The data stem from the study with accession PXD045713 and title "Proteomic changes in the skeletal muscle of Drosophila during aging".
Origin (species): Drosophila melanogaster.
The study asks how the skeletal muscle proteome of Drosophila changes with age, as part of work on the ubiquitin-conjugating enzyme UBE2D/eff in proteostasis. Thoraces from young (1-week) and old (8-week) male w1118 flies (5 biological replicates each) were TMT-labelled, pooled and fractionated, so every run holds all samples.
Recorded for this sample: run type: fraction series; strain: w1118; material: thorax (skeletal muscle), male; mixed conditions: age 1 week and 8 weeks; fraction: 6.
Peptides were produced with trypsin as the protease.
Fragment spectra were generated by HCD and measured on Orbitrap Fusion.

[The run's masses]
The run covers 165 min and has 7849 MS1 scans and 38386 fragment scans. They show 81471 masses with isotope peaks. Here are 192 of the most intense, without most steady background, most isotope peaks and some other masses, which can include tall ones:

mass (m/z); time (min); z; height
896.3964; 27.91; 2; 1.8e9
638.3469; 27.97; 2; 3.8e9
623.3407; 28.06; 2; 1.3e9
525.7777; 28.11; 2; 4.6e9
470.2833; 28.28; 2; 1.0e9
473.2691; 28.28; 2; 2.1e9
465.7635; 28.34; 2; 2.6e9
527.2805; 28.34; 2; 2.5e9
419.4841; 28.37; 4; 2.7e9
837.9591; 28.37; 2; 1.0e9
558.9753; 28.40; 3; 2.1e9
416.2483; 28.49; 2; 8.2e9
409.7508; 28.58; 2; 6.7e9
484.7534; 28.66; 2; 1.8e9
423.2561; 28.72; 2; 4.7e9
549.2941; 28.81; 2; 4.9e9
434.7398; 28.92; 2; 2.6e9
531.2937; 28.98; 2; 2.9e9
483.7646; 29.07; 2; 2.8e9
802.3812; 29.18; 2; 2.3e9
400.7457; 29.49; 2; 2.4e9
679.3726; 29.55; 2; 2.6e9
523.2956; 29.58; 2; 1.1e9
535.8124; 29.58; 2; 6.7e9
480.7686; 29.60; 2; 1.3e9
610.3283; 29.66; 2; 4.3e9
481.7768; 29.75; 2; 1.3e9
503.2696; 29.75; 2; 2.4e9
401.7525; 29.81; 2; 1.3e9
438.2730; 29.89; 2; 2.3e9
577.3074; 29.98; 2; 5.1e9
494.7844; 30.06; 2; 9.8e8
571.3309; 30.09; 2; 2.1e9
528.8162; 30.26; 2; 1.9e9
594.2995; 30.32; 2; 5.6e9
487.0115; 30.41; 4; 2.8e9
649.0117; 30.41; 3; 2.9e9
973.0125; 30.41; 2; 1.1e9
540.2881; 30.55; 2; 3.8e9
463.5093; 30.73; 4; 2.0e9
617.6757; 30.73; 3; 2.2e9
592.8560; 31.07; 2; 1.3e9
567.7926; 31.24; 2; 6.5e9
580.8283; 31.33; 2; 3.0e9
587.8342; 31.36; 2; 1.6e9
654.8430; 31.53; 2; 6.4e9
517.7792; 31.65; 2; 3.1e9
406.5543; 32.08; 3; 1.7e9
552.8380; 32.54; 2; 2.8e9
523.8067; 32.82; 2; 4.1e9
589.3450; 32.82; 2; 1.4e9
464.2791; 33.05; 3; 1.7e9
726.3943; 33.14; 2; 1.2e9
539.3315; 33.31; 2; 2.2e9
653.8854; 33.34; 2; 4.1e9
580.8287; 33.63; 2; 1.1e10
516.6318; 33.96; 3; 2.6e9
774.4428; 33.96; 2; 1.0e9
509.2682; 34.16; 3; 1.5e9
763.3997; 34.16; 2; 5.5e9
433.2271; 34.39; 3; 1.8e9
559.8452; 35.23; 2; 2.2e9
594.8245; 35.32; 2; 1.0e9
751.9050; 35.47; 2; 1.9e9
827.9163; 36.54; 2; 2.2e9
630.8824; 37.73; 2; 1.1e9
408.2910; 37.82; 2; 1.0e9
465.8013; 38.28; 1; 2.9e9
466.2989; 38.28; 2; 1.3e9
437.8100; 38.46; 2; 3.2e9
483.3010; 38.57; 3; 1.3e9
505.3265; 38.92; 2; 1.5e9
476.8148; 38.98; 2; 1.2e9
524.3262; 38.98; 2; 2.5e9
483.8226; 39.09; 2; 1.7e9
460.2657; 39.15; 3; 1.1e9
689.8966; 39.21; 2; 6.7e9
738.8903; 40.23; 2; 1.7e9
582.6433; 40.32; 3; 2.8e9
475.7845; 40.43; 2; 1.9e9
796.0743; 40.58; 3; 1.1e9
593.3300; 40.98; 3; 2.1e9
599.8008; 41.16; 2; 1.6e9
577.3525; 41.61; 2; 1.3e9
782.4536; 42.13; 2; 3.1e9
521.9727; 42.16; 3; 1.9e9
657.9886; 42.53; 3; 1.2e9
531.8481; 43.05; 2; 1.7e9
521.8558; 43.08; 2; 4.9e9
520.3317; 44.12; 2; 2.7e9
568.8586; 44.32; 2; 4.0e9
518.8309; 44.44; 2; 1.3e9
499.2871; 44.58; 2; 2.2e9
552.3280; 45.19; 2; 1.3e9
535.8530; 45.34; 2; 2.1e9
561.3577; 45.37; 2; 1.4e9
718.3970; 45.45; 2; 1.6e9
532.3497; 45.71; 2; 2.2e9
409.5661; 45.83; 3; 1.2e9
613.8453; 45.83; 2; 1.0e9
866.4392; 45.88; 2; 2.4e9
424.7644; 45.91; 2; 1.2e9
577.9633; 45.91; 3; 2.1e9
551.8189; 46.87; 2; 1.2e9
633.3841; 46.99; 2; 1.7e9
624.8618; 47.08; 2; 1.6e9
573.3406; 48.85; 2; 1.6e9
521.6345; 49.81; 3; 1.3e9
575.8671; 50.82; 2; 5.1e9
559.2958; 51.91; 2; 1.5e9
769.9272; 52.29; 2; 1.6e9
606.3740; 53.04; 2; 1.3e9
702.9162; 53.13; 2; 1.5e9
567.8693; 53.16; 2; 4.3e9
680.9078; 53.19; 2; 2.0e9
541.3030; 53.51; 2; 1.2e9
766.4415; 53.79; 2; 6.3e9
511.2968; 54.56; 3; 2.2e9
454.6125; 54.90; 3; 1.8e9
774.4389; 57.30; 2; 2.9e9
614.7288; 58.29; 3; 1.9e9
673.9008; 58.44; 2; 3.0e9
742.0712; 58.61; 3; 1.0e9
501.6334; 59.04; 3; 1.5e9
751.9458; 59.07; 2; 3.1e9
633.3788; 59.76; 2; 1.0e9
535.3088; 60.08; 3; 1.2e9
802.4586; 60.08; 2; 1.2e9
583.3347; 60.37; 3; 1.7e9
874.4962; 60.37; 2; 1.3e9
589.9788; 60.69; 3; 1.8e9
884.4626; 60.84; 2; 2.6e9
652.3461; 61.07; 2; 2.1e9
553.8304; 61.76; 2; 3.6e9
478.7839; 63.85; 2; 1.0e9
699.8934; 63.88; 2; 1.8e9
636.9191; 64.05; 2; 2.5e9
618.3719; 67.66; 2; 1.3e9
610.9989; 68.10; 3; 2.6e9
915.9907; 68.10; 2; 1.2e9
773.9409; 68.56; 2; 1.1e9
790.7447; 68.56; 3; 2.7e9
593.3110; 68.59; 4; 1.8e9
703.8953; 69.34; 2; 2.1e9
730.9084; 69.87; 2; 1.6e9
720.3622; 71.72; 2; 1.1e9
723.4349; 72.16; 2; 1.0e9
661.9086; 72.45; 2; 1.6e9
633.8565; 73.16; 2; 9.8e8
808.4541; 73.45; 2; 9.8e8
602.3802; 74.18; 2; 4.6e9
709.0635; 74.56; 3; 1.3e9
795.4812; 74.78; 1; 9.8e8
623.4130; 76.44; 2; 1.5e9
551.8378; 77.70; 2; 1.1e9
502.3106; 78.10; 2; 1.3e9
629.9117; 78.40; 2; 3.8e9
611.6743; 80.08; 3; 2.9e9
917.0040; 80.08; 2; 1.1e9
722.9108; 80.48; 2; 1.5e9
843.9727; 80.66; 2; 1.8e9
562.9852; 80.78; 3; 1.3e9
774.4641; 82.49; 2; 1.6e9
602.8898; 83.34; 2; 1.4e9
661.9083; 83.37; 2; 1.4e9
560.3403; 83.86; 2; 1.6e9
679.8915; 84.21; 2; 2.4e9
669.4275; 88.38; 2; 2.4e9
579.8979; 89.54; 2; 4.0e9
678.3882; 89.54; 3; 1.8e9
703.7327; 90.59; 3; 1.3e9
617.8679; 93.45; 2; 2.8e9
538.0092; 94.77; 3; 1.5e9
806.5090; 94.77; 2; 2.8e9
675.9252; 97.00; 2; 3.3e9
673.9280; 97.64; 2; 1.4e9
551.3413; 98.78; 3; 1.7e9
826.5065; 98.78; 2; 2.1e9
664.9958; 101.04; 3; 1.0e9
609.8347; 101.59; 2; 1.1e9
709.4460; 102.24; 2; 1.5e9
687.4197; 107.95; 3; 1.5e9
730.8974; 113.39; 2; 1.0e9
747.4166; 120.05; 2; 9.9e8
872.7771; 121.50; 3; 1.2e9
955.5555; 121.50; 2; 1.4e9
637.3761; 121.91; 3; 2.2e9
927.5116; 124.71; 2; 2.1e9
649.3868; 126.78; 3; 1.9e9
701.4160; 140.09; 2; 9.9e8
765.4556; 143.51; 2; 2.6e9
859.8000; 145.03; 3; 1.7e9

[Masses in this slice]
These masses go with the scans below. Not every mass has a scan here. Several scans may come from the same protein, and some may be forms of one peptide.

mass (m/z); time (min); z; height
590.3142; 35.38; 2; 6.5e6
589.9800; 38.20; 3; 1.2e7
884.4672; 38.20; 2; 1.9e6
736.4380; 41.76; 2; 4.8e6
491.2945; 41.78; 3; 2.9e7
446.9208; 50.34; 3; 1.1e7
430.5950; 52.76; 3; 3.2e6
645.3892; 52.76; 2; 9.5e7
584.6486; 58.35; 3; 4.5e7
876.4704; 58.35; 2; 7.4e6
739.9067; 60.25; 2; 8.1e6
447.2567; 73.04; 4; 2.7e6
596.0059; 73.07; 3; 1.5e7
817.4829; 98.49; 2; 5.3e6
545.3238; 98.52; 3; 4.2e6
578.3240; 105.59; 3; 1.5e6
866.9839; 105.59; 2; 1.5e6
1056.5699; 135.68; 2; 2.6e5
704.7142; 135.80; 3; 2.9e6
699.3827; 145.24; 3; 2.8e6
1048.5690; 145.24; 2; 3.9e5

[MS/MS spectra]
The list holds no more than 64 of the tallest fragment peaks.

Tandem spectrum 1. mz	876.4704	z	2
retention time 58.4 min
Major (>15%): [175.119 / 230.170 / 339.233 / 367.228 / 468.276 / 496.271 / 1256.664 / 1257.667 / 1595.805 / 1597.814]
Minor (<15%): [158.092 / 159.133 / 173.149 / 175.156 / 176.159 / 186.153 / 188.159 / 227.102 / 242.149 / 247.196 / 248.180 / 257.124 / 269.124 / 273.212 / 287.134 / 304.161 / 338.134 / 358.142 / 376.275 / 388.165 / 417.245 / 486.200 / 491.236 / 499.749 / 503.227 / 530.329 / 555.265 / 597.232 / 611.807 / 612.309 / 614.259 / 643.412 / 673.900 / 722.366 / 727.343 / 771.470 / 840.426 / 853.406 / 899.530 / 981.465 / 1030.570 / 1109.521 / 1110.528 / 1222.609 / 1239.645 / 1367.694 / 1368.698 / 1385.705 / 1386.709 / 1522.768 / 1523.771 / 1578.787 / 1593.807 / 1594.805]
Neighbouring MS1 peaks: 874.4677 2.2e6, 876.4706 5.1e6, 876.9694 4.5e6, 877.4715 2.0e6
First choice: (+229.16)-HEPEMQQLLLER, near certain
Protein: SET and MYND domain containing, arthropod-specific, member 2 (SmydA-2, Q9VVV8)
Peaks accounted for: [(175.119, "y1"), (304.161, "y2"), (417.245, "y3"), (530.329, "y4"), (643.412, "y5"), (771.470, "y6"), (899.530, "y7"), (1030.570, "y8"), (1256.664, "y10"), (1385.705, "y11"), (367.228, "b1"), (496.271, "b2"), (722.366, "b4"), (853.406, "b5"), (981.465, "b6"), (491.236, "b6 2+"), (1109.521, "b7"), (555.265, "b7 2+"), (1222.609, "b8"), (611.807, "b8 2+"), (158.092, "y1-NH3"), (287.134, "y2-NH3"), (1239.645, "y10-NH3"), (1367.694, "y11-H2O"), (339.233, "a1"), (468.276, "a2"), (227.102, "int EP"), (242.149, "int QL"), (257.124, "int QQ"), (358.142, "int PEM"), (388.165, "int MQQ"), (486.200, "int PEMQ"), (614.259, "int PEMQQ"), (727.343, "int PEMQQL"), (230.170, "intact tag"), (612.309, "b8 2+ 13C"), (1110.528, "b7 13C"), (1257.667, "y10 13C"), (1368.698, "y11-H2O 13C"), (1386.709, "y11 13C")]

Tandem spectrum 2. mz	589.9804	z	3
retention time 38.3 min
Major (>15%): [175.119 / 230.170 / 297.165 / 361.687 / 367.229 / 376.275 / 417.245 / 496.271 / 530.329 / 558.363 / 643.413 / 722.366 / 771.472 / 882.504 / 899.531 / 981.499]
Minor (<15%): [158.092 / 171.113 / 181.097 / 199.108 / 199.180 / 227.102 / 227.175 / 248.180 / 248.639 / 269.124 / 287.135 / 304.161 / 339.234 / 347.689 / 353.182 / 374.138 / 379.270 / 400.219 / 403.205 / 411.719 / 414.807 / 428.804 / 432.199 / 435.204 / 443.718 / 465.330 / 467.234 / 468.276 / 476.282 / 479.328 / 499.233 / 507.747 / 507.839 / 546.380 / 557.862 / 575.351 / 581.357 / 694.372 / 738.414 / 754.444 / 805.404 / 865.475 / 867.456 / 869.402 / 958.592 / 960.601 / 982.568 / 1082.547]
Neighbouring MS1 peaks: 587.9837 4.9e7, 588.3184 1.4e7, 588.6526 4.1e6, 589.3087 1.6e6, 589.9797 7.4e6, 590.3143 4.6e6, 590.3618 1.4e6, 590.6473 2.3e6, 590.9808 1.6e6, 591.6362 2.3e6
Compared with scan 1, this peptide measures about 15.99 Da heavier. The peaks in common include that scan's b4, y1, y2, y3, y4, y5, y6 and y7. Shifted by that mass, divided by the ion's charge: that scan's b5 to 869.402, b6 2+ to 499.233.
First choice: (+229.16)-HEPEM(+15.99)QQLLLER, near certain
Protein: SET and MYND domain containing, arthropod-specific, member 2 (SmydA-2, Q9VVV8)
Peaks accounted for: [(175.119, "y1"), (304.161, "y2"), (417.245, "y3"), (530.329, "y4"), (643.413, "y5"), (771.472, "y6"), (899.531, "y7"), (367.229, "b1"), (496.271, "b2"), (248.639, "b2 2+"), (297.165, "b3 2+"), (722.366, "b4"), (361.687, "b4 2+"), (869.402, "b5"), (435.204, "b5 2+"), (499.233, "b6 2+"), (158.092, "y1-NH3"), (287.135, "y2-NH3"), (400.219, "y3-NH3"), (754.444, "y6-NH3"), (882.504, "y7-NH3"), (982.568, "y8-CH4SO"), (805.404, "b5-CH4SO"), (339.234, "a1"), (468.276, "a2"), (694.372, "a4"), (199.108, "int EP-CO"), (199.180, "int LL-CO"), (227.102, "int EP"), (227.175, "int LL"), (374.138, "int PEM(+15.99)"), (230.170, "intact tag")]

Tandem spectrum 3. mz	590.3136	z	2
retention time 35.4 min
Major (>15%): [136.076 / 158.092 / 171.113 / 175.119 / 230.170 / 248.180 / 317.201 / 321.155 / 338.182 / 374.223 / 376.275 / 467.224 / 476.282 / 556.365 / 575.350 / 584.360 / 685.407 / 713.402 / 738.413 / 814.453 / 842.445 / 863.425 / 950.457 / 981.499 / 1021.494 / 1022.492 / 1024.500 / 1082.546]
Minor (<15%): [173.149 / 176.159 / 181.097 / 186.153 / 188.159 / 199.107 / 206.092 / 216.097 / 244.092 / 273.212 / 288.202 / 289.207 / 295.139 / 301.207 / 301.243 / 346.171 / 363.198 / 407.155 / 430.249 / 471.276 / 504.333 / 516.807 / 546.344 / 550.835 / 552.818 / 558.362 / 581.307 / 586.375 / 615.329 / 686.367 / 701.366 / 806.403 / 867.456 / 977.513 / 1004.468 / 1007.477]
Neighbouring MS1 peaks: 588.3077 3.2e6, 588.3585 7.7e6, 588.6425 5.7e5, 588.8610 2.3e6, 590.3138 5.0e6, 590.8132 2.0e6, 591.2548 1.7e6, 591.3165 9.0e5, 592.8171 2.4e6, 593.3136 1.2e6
First choice: (+229.16)-SGPLEEYR, near certain
Protein: Acyl-coenzyme A oxidase (Acox3, B7Z028)
Peaks accounted for: [(175.119, "y1"), (338.182, "y2"), (467.224, "y3"), (806.403, "y6"), (863.425, "y7"), (317.201, "b1"), (374.223, "b2"), (471.276, "b3"), (584.360, "b4"), (713.402, "b5"), (842.445, "b6"), (158.092, "y1-NH3"), (321.155, "y2-NH3"), (346.171, "y5-H2O 2+"), (289.207, "a1"), (556.365, "a4"), (685.407, "a5"), (814.453, "a6"), (581.307, "p-H2O 2+"), (136.076, "imm(Y)"), (230.170, "intact tag")]

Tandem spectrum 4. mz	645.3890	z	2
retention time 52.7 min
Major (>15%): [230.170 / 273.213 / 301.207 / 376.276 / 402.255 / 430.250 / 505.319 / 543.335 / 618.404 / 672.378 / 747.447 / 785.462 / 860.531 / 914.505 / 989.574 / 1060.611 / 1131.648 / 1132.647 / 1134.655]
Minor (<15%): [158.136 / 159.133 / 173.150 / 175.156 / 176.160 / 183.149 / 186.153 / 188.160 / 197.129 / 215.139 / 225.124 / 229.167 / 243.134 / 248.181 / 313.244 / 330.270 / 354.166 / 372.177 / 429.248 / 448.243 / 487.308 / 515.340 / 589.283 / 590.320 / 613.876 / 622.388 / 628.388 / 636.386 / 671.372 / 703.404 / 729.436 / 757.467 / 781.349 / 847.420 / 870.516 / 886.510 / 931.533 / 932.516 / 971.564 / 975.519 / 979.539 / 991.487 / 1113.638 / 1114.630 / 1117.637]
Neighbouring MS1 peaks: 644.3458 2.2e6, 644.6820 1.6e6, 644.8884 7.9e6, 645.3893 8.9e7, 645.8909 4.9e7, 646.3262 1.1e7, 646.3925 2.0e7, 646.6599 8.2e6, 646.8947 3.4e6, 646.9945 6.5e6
First choice: (+229.16)-AEIEIEK(+229.16), near certain
Protein: IP11341p (Dmel\CG5611, Q9VB17)
Peaks accounted for: [(376.276, "y1"), (505.319, "y2"), (618.404, "y3"), (747.447, "y4"), (860.531, "y5"), (989.574, "y6"), (301.207, "b1"), (430.250, "b2"), (543.335, "b3"), (672.378, "b4"), (785.462, "b5"), (914.505, "b6"), (487.308, "y2-H2O"), (729.436, "y4-H2O"), (971.564, "y6-H2O"), (273.213, "a1"), (402.255, "a2"), (515.340, "a3"), (757.467, "a5"), (886.510, "a6"), (636.386, "p-H2O 2+"), (215.139, "int EI-CO"), (225.124, "int EI-H2O"), (243.134, "int EI"), (354.166, "int EIE-H2O"), (372.177, "int EIE"), (230.170, "intact tag")]

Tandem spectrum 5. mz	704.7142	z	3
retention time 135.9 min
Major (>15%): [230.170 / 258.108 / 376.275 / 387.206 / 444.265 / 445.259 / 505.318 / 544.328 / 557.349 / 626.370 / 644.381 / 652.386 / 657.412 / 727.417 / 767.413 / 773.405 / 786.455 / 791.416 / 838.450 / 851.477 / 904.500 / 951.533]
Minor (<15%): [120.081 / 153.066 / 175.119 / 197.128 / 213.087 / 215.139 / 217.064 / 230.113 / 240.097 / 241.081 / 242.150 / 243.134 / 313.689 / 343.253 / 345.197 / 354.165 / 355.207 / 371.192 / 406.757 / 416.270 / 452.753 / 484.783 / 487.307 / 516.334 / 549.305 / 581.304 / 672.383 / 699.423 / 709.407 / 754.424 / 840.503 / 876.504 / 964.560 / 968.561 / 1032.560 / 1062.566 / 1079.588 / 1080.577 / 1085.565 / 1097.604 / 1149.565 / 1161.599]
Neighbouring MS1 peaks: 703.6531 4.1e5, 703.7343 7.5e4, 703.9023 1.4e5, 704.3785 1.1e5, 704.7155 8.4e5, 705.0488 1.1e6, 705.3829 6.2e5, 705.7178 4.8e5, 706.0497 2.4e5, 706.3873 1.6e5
First choice: (+229.16)-DVLSM(+15.99)IQELADFEK(+229.16), near certain
Protein: SD26038p (Sat, Q8MRT7)
Peaks accounted for: [(376.275, "y1"), (505.318, "y2"), (652.386, "y3"), (767.413, "y4"), (838.450, "y5"), (951.533, "y6"), (1080.577, "y7"), (345.197, "b1"), (444.265, "b2"), (557.349, "b3"), (644.381, "b4"), (791.416, "b5"), (904.500, "b6"), (1032.560, "b7"), (1161.599, "b8"), (487.307, "y2-H2O"), (1062.566, "y7-H2O"), (626.370, "b4-H2O"), (727.417, "b5-CH4SO"), (773.405, "b5-H2O"), (840.503, "b6-CH4SO"), (968.561, "b7-CH4SO"), (1097.604, "b8-CH4SO"), (416.270, "a2"), (876.504, "a6"), (215.139, "int EL-CO"), (230.113, "int QE-CO"), (240.097, "int QE-H2O"), (242.150, "int IQ"), (243.134, "int EL"), (258.108, "int QE"), (371.192, "int IQE"), (120.081, "imm(F)"), (230.170, "intact tag")]
Probable second peptide in the scan: (+229.16)-NTVLEM(+15.99)TDLPTFAFLR (3+, m/z 705.04): y1 175.119, b2 445.259, b3 544.328, b4 657.412, y6 754.424, b5 786.455, y7 851.477, y8 964.560, y9 1079.588, b8 1149.565

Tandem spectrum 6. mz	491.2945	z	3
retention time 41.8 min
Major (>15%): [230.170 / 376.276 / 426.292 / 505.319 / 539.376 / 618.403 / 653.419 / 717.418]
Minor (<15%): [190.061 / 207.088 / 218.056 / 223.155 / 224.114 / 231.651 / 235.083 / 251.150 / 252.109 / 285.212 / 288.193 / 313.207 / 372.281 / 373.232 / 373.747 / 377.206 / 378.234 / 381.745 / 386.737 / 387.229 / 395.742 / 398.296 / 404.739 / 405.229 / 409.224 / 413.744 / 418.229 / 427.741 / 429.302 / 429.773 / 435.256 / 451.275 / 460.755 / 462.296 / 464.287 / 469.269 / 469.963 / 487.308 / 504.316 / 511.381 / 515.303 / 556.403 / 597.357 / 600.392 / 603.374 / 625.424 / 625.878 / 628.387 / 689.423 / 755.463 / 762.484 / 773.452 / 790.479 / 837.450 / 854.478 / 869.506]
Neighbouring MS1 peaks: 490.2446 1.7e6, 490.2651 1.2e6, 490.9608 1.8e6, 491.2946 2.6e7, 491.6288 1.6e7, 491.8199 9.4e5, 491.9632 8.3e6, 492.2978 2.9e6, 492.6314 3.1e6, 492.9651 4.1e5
First choice: (+229.16)-M(+15.99)IINHIEK(+229.16), near certain
Protein: T-complex protein 1 subunit theta (CCT8, Q7K3J0)
Peaks accounted for: [(376.276, "y1"), (505.319, "y2"), (618.403, "y3"), (755.463, "y4"), (378.234, "y4 2+"), (869.506, "y5"), (435.256, "y5 2+"), (377.206, "b1"), (603.374, "b3"), (717.418, "b4"), (854.478, "b5"), (427.741, "b5 2+"), (487.308, "y2-H2O"), (600.392, "y3-H2O"), (426.292, "b2-CH4SO"), (539.376, "b3-CH4SO"), (653.419, "b4-CH4SO"), (790.479, "b5-CH4SO"), (837.450, "b5-NH3"), (462.296, "a2"), (689.423, "a4"), (469.963, "p-CH4SO 3+"), (223.155, "int HI-CO"), (224.114, "int NH-CO"), (251.150, "int HI"), (252.109, "int NH"), (230.170, "intact tag")]

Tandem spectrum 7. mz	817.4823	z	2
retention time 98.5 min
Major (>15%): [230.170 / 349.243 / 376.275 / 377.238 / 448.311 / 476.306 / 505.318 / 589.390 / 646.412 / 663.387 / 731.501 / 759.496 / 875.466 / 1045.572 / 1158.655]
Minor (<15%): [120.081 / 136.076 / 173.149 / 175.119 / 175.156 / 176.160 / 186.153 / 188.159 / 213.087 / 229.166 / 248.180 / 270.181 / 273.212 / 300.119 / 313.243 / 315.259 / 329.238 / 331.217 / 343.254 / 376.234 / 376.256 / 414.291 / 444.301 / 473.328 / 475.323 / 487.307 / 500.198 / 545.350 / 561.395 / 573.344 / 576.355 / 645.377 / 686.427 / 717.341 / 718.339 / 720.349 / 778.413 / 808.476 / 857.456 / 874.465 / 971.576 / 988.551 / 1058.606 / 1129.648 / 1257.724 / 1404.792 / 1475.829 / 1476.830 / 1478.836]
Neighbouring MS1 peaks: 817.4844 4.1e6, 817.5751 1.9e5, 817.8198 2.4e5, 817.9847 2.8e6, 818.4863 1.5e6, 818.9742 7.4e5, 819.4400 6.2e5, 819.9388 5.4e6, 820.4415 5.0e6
First choice: (+229.16)-FVIGLPDSAEK(+229.16), near certain
Protein: Acyl-coenzyme A oxidase (Acox3, B7Z028)
Peaks accounted for: [(376.275, "y1"), (505.318, "y2"), (576.355, "y3"), (663.387, "y4"), (778.413, "y5"), (875.466, "y6"), (988.551, "y7"), (1045.572, "y8"), (1158.655, "y9"), (1257.724, "y10"), (377.238, "b1"), (476.306, "b2"), (589.390, "b3"), (646.412, "b4"), (759.496, "b5"), (971.576, "b7"), (1058.606, "b8"), (1129.648, "b9"), (487.307, "y2-H2O"), (645.377, "y4-H2O"), (857.456, "y6-H2O"), (349.243, "a1"), (448.311, "a2"), (561.395, "a3"), (731.501, "a5"), (808.476, "p-H2O 2+"), (213.087, "int PD"), (270.181, "int VIG"), (300.119, "int PDS"), (500.198, "int PDSAE"), (120.081, "imm(F)"), (230.170, "intact tag")]

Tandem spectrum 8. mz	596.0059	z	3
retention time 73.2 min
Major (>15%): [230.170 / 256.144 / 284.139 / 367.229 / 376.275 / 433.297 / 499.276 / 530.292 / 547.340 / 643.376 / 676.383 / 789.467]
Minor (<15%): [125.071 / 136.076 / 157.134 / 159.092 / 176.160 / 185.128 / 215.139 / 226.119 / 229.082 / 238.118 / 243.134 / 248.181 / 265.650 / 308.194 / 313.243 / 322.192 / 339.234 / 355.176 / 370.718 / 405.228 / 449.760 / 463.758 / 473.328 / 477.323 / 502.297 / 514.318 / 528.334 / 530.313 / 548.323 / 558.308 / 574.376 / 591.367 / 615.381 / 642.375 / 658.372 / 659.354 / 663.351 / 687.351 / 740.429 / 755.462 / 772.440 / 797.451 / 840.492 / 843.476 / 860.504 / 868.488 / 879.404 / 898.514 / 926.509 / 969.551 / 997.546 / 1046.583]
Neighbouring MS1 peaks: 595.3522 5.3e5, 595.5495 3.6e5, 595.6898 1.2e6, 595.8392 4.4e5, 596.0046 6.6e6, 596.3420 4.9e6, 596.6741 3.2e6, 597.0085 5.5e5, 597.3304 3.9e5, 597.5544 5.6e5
First choice: (+229.16)-HYLPWALENGK(+229.16), near certain
Protein: Ubiquinone biosynthesis protein COQ4 homolog, mitochondrial (Coq4, Q9VVG6)
Peaks accounted for: [(376.275, "y1"), (433.297, "y2"), (547.340, "y3"), (676.383, "y4"), (789.467, "y5"), (860.504, "y6"), (1046.583, "y7"), (367.229, "b1"), (530.292, "b2"), (265.650, "b2 2+"), (643.376, "b3"), (322.192, "b3 2+"), (740.429, "b4"), (370.718, "b4 2+"), (926.509, "b5"), (463.758, "b5 2+"), (997.546, "b6"), (499.276, "b6 2+"), (530.313, "y3-NH3"), (658.372, "y4-H2O"), (659.354, "y4-NH3"), (772.440, "y5-NH3"), (843.476, "y6-NH3"), (339.234, "a1"), (502.297, "a2"), (615.381, "a3"), (898.514, "a5"), (969.551, "a6"), (157.134, "int AL-CO"), (185.128, "int AL"), (215.139, "int LE-CO"), (243.134, "int LE"), (256.144, "int PW-CO"), (284.139, "int PW"), (355.176, "int PWA"), (136.076, "imm(Y)"), (159.092, "imm(W)"), (230.170, "intact tag")]

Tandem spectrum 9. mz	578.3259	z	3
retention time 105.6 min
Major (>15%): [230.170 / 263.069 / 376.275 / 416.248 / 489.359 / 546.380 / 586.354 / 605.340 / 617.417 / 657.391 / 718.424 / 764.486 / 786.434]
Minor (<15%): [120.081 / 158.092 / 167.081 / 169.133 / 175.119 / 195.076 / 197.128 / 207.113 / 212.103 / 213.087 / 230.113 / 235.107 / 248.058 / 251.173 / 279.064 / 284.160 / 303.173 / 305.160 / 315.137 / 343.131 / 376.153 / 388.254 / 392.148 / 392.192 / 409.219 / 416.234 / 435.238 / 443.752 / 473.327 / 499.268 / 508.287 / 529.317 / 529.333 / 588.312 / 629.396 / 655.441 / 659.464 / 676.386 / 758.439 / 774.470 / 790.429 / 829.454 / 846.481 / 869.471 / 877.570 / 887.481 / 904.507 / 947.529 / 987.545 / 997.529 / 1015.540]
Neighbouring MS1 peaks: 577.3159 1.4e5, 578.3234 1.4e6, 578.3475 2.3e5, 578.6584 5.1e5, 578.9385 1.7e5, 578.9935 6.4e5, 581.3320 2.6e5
First choice: (+229.16)-WIGAETQLPVSFR, near certain
Protein: U5 small nuclear ribonucleoprotein 200 kDa helicase (Brr2, Q9VUV9)
Peaks accounted for: [(175.119, "y1"), (409.219, "y3"), (508.287, "y4"), (605.340, "y5"), (303.173, "y5 2+"), (718.424, "y6"), (846.481, "y7"), (947.529, "y8"), (416.248, "b1"), (529.333, "b2"), (586.354, "b3"), (657.391, "b4"), (786.434, "b5"), (887.481, "b6"), (1015.540, "b7"), (158.092, "y1-NH3"), (305.160, "y2-NH3"), (392.192, "y3-NH3"), (588.312, "y5-NH3"), (829.454, "y7-NH3"), (869.471, "b6-H2O"), (997.529, "b7-H2O"), (388.254, "a1"), (629.396, "a4"), (758.439, "a5"), (987.545, "a7"), (169.133, "int PV-CO"), (197.128, "int PV"), (207.113, "int SF-CO"), (212.103, "int TQ-H2O"), (230.113, "int TQ"), (235.107, "int SF"), (284.160, "int PVS"), (120.081, "imm(F)"), (230.170, "intact tag")]

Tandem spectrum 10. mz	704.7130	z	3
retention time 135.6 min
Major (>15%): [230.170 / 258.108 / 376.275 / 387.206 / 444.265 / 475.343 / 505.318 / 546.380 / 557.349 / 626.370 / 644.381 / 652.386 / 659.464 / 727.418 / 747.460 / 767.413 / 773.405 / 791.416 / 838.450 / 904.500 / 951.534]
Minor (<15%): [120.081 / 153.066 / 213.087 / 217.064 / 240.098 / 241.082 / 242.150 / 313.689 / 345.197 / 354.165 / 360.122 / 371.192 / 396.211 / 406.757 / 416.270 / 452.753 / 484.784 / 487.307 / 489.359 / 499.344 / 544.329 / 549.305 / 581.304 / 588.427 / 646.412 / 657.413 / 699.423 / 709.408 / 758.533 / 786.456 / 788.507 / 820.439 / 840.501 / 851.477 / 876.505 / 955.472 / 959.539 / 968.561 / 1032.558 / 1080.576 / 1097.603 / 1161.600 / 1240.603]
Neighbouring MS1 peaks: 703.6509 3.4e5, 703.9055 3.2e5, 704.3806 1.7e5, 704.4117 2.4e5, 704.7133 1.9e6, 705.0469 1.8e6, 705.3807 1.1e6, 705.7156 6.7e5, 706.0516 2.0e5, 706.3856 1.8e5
Same precursor as scan 5 and at about the same time. The peaks in common include scan 5's b8, y1, y2, y3, y4, y5, y6 and y7.
First choice: (+229.16)-DVLSM(+15.99)IQELADFEK(+229.16), near certain
Protein: SD26038p (Sat, Q8MRT7)
Peaks accounted for: [(376.275, "y1"), (505.318, "y2"), (652.386, "y3"), (767.413, "y4"), (838.450, "y5"), (951.534, "y6"), (1080.576, "y7"), (345.197, "b1"), (444.265, "b2"), (557.349, "b3"), (644.381, "b4"), (791.416, "b5"), (904.500, "b6"), (1032.558, "b7"), (1161.600, "b8"), (487.307, "y2-H2O"), (820.439, "y5-H2O"), (626.370, "b4-H2O"), (727.418, "b5-CH4SO"), (773.405, "b5-H2O"), (840.501, "b6-CH4SO"), (968.561, "b7-CH4SO"), (1097.603, "b8-CH4SO"), (416.270, "a2"), (876.505, "a6"), (240.098, "int QE-H2O"), (242.150, "int IQ"), (258.108, "int QE"), (371.192, "int IQE"), (120.081, "imm(F)"), (230.170, "intact tag")]
Probable second peptide in the scan: (+229.16)-NTVLEM(+15.99)TDLPTFAFLR (3+, m/z 705.04): b3 544.329, b4 657.413, b5 786.456, y7 851.477

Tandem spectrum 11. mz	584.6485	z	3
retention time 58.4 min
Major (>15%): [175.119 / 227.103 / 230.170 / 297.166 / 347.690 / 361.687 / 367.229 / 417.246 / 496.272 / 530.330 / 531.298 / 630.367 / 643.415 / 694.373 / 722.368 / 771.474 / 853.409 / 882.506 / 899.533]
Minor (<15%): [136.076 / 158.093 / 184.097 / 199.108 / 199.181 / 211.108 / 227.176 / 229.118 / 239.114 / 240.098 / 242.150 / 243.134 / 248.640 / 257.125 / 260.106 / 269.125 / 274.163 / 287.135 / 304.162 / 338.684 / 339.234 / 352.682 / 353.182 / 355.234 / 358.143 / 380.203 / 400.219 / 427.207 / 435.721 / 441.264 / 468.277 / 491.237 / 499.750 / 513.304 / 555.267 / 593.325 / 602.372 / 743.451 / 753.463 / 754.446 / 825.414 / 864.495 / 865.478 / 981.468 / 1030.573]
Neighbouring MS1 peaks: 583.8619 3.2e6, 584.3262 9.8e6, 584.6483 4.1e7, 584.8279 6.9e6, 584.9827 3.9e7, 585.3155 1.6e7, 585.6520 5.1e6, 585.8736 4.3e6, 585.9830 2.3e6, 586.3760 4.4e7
The same neutral mass as scan 1, in a different charge state and at about the same time. The peaks in common include that scan's y1, y2, y3, y4, y5, y6, y7 and y8.
First choice: (+229.16)-HEPEMQQLLLER, near certain
Protein: SET and MYND domain containing, arthropod-specific, member 2 (SmydA-2, Q9VVV8)
Peaks accounted for: [(175.119, "y1"), (304.162, "y2"), (417.246, "y3"), (530.330, "y4"), (643.415, "y5"), (771.474, "y6"), (899.533, "y7"), (1030.573, "y8"), (367.229, "b1"), (496.272, "b2"), (248.640, "b2 2+"), (593.325, "b3"), (297.166, "b3 2+"), (722.368, "b4"), (361.687, "b4 2+"), (853.409, "b5"), (427.207, "b5 2+"), (981.468, "b6"), (491.237, "b6 2+"), (555.267, "b7 2+"), (158.093, "y1-NH3"), (287.135, "y2-NH3"), (400.219, "y3-NH3"), (513.304, "y4-NH3"), (753.463, "y6-H2O"), (754.446, "y6-NH3"), (882.506, "y7-NH3"), (441.264, "y7-H2O 2+"), (352.682, "b4-H2O 2+"), (339.234, "a1"), (468.277, "a2"), (694.373, "a4"), (825.414, "a5"), (199.108, "int EP-CO"), (199.181, "int LL-CO"), (227.103, "int EP"), (227.176, "int LL"), (242.150, "int QL"), (243.134, "int LE"), (257.125, "int QQ"), (260.106, "int MQ"), (355.234, "int QLL"), (358.143, "int PEM"), (230.170, "intact tag")]

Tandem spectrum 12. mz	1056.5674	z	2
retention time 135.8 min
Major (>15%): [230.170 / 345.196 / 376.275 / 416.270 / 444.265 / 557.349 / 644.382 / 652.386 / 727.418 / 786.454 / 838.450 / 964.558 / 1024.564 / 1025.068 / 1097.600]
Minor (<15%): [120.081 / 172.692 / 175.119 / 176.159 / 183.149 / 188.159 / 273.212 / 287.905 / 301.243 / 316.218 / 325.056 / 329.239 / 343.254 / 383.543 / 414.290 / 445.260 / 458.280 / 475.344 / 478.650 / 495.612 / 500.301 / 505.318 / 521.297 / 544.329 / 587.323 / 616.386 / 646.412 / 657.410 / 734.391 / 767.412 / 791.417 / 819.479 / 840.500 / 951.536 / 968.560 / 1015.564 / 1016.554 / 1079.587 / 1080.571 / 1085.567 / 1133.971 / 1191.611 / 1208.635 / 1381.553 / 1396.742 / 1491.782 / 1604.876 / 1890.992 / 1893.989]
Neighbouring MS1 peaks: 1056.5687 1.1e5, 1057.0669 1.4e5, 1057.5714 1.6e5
Same neutral mass as scan 5, in a different charge state and at about the same time. Shared peaks include that scan's b5, y1, y2, y3, y4, y5, y6 and y7.
First choice: (+229.16)-DVLSM(+15.99)IQELADFEK(+229.16), near certain
Protein: SD26038p (Sat, Q8MRT7)
Peaks accounted for: [(376.275, "y1"), (505.318, "y2"), (652.386, "y3"), (767.412, "y4"), (838.450, "y5"), (951.536, "y6"), (1080.571, "y7"), (1208.635, "y8"), (345.196, "b1"), (444.265, "b2"), (557.349, "b3"), (644.382, "b4"), (791.417, "b5"), (1191.611, "y8-NH3"), (1491.782, "y11-CH4SO"), (1604.876, "y12-CH4SO"), (727.418, "b5-CH4SO"), (840.500, "b6-CH4SO"), (968.560, "b7-CH4SO"), (1097.600, "b8-CH4SO"), (1396.742, "b11-CH4SO"), (416.270, "a2"), (616.386, "a4"), (1024.564, "p-CH4SO 2+"), (120.081, "imm(F)"), (230.170, "intact tag"), (1025.068, "p-CH4SO 2+ 13C")]

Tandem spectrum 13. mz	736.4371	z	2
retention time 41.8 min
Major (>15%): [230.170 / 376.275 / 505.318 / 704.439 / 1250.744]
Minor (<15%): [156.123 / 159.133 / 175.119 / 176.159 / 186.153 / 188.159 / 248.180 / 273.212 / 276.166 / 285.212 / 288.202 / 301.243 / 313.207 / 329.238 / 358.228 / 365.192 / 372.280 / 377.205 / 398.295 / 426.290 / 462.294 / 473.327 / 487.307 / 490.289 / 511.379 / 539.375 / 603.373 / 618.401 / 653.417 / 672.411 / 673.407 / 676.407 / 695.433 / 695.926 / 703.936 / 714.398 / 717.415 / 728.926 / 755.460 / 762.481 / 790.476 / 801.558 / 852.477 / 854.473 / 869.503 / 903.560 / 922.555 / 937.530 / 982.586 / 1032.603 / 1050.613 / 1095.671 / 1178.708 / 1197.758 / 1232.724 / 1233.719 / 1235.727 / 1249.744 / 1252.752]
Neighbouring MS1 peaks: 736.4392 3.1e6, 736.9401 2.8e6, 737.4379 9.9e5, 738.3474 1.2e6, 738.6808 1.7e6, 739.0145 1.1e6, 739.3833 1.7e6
The same neutral mass as scan 6, in a different charge state and at about the same time. Shared peaks include scan 6's b3, b4, b5, y1, y2, y3, y4 and y5.
First choice: (+229.16)-M(+15.99)IINHIEK(+229.16), near certain
Protein: T-complex protein 1 subunit theta (CCT8, Q7K3J0)
Peaks accounted for: [(376.275, "y1"), (505.318, "y2"), (618.401, "y3"), (755.460, "y4"), (869.503, "y5"), (982.586, "y6"), (1095.671, "y7"), (377.205, "b1"), (490.289, "b2"), (603.373, "b3"), (717.415, "b4"), (854.473, "b5"), (487.307, "y2-H2O"), (852.477, "y5-NH3"), (426.290, "b2-CH4SO"), (539.375, "b3-CH4SO"), (653.417, "b4-CH4SO"), (790.476, "b5-CH4SO"), (903.560, "b6-CH4SO"), (1032.603, "b7-CH4SO"), (462.294, "a2"), (704.439, "p-CH4SO 2+"), (365.192, "int INH"), (230.170, "intact tag")]

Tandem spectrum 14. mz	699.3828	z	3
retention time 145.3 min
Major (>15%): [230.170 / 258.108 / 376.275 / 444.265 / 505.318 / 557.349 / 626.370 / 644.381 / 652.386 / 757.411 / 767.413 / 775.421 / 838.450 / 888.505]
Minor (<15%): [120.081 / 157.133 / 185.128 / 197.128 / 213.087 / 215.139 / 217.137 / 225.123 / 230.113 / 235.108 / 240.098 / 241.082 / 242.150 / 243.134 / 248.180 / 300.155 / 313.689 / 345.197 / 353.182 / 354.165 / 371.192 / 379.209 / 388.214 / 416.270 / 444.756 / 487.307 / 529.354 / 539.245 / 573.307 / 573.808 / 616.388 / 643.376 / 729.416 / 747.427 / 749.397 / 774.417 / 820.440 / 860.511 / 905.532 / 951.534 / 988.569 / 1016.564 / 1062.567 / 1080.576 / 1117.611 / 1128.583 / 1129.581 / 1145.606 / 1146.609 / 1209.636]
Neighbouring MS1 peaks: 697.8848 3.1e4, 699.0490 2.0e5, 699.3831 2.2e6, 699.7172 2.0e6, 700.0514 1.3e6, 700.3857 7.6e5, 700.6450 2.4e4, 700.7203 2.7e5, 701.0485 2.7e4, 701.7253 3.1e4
Relative to scan 10, this peptide measures about 15.99 Da lighter. Shared peaks include scan 10's b4, y1, y2, y3, y4, y5, y6 and y7. Moved by the same mass: that scan's b5 to 775.421, b6 to 888.505, b7 to 1016.564, b8 to 1145.606.
First choice: (+229.16)-DVLSMIQELADFEK(+229.16), near certain
Protein: SD26038p (Sat, Q8MRT7)
Peaks accounted for: [(376.275, "y1"), (505.318, "y2"), (652.386, "y3"), (767.413, "y4"), (838.450, "y5"), (951.534, "y6"), (1080.576, "y7"), (345.197, "b1"), (444.265, "b2"), (557.349, "b3"), (644.381, "b4"), (775.421, "b5"), (888.505, "b6"), (1016.564, "b7"), (1145.606, "b8"), (487.307, "y2-H2O"), (749.397, "y4-H2O"), (820.440, "y5-H2O"), (1062.567, "y7-H2O"), (626.370, "b4-H2O"), (757.411, "b5-H2O"), (1128.583, "b8-NH3"), (416.270, "a2"), (529.354, "a3"), (616.388, "a4"), (747.427, "a5"), (860.511, "a6"), (988.569, "a7"), (1117.611, "a8"), (157.133, "int LA-CO"), (185.128, "int LA"), (215.139, "int EL-CO"), (225.123, "int EL-H2O"), (230.113, "int QE-CO"), (240.098, "int QE-H2O"), (242.150, "int IQ"), (243.134, "int EL"), (258.108, "int QE"), (300.155, "int LAD"), (353.182, "int IQE-H2O"), (371.192, "int IQE"), (120.081, "imm(F)"), (230.170, "intact tag"), (1129.581, "b8-NH3 13C"), (1146.609, "b8 13C")]

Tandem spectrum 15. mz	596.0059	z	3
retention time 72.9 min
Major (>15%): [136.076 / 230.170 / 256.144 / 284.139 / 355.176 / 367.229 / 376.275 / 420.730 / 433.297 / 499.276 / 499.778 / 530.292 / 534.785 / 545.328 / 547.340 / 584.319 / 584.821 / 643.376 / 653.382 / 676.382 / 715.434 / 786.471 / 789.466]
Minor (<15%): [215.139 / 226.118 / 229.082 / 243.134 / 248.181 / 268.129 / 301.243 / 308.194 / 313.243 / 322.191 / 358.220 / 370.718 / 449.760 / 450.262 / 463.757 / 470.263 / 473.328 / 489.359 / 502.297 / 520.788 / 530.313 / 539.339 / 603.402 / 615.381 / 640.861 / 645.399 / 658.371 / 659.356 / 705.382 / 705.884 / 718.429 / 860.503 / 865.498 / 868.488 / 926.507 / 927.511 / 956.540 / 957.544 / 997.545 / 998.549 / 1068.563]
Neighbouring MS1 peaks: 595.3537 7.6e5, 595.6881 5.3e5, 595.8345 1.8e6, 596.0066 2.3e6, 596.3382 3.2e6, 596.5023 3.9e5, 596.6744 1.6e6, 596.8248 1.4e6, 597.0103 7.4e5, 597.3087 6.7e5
The same precursor as scan 8 and at about the same time. Recurring here: scan 8's b6, b6 2+, y1, y2, y3, y4, y5 and y6.
First choice: (+229.16)-HYLPWALENGK(+229.16), near certain
Protein: Ubiquinone biosynthesis protein COQ4 homolog, mitochondrial (Coq4, Q9VVG6)
Peaks accounted for: [(376.275, "y1"), (433.297, "y2"), (547.340, "y3"), (676.382, "y4"), (789.466, "y5"), (860.503, "y6"), (367.229, "b1"), (530.292, "b2"), (643.376, "b3"), (322.191, "b3 2+"), (370.718, "b4 2+"), (926.507, "b5"), (463.757, "b5 2+"), (997.545, "b6"), (499.276, "b6 2+"), (530.313, "y3-NH3"), (658.371, "y4-H2O"), (659.356, "y4-NH3"), (502.297, "a2"), (615.381, "a3"), (215.139, "int LE-CO"), (243.134, "int LE"), (256.144, "int PW-CO"), (284.139, "int PW"), (355.176, "int PWA"), (136.076, "imm(Y)"), (230.170, "intact tag"), (499.778, "b6 2+ 13C"), (927.511, "b5 13C")]

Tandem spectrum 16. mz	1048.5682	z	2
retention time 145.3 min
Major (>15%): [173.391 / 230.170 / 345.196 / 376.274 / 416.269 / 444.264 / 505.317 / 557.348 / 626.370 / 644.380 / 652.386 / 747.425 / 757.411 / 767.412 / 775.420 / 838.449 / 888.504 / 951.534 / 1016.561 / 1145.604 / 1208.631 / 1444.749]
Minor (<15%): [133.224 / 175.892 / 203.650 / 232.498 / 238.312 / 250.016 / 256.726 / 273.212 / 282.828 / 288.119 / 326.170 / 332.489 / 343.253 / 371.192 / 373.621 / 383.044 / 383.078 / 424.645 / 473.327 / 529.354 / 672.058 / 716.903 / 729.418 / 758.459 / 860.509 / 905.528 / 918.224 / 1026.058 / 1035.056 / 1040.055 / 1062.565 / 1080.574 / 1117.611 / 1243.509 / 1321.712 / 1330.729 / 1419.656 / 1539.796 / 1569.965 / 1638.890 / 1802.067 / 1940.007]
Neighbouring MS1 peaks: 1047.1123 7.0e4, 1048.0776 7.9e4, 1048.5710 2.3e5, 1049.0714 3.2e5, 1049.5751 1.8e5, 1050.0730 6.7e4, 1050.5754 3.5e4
The same neutral mass as scan 14, in a different charge state and at about the same time. The peaks in common include that scan's b8, y1, y2, y3, y4, y5, y6 and y7.
First choice: (+229.16)-DVLSMIQELADFEK(+229.16), near certain
Protein: SD26038p (Sat, Q8MRT7)
Peaks accounted for: [(376.274, "y1"), (505.317, "y2"), (652.386, "y3"), (767.412, "y4"), (838.449, "y5"), (951.534, "y6"), (1080.574, "y7"), (1208.631, "y8"), (1321.712, "y9"), (1539.796, "y11"), (345.196, "b1"), (444.264, "b2"), (557.348, "b3"), (644.380, "b4"), (775.420, "b5"), (888.504, "b6"), (1016.561, "b7"), (1145.604, "b8"), (1444.749, "b11"), (1062.565, "y7-H2O"), (626.370, "b4-H2O"), (757.411, "b5-H2O"), (416.269, "a2"), (529.354, "a3"), (747.425, "a5"), (860.509, "a6"), (1117.611, "a8"), (1040.055, "p-NH3 2+"), (371.192, "int IQE"), (230.170, "intact tag")]

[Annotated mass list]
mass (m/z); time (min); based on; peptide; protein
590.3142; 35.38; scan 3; (+229.16)-SGPLEEYR; Acox3
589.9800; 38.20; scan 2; (+229.16)-HEPEM(+15.99)QQLLLER; SmydA-2
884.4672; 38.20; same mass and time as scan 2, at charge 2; (+229.16)-HEPEM(+15.99)QQLLLER; SmydA-2
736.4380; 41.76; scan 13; (+229.16)-M(+15.99)IINHIEK(+229.16); CCT8
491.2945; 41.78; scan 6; (+229.16)-M(+15.99)IINHIEK(+229.16); CCT8
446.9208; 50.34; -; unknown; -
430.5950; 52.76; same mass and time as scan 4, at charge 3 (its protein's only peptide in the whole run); (+229.16)-AEIEIEK(+229.16); IP11341p (Q9VB17) (rests on one peptide)
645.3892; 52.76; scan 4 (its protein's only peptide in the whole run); (+229.16)-AEIEIEK(+229.16); IP11341p (Q9VB17) (rests on one peptide)
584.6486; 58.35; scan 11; (+229.16)-HEPEMQQLLLER; SmydA-2
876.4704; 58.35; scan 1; (+229.16)-HEPEMQQLLLER; SmydA-2
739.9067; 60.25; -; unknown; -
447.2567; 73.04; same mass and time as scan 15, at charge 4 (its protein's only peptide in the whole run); (+229.16)-HYLPWALENGK(+229.16); Coq4 (rests on one peptide)
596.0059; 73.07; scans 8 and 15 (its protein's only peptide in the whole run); (+229.16)-HYLPWALENGK(+229.16); Coq4 (rests on one peptide)
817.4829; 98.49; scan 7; (+229.16)-FVIGLPDSAEK(+229.16); Acox3
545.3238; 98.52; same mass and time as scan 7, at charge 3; (+229.16)-FVIGLPDSAEK(+229.16); Acox3
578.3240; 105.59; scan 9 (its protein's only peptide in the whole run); (+229.16)-WIGAETQLPVSFR; Brr2 (rests on one peptide)
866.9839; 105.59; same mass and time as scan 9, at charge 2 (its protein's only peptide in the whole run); (+229.16)-WIGAETQLPVSFR; Brr2 (rests on one peptide)
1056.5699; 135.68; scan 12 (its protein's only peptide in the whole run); (+229.16)-DVLSM(+15.99)IQELADFEK(+229.16); Sat (rests on one peptide)
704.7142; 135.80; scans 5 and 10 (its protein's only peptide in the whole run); (+229.16)-DVLSM(+15.99)IQELADFEK(+229.16); Sat (rests on one peptide)
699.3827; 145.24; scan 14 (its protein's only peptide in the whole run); (+229.16)-DVLSMIQELADFEK(+229.16); Sat (rests on one peptide)
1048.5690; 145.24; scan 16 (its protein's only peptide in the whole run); (+229.16)-DVLSMIQELADFEK(+229.16); Sat (rests on one peptide)

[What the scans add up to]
- Scans 3 and 7: 2 peptides of Acyl-coenzyme A oxidase (Acox3, B7Z028). These scans cover residues 51-58 and 601-611 of its 724 residues.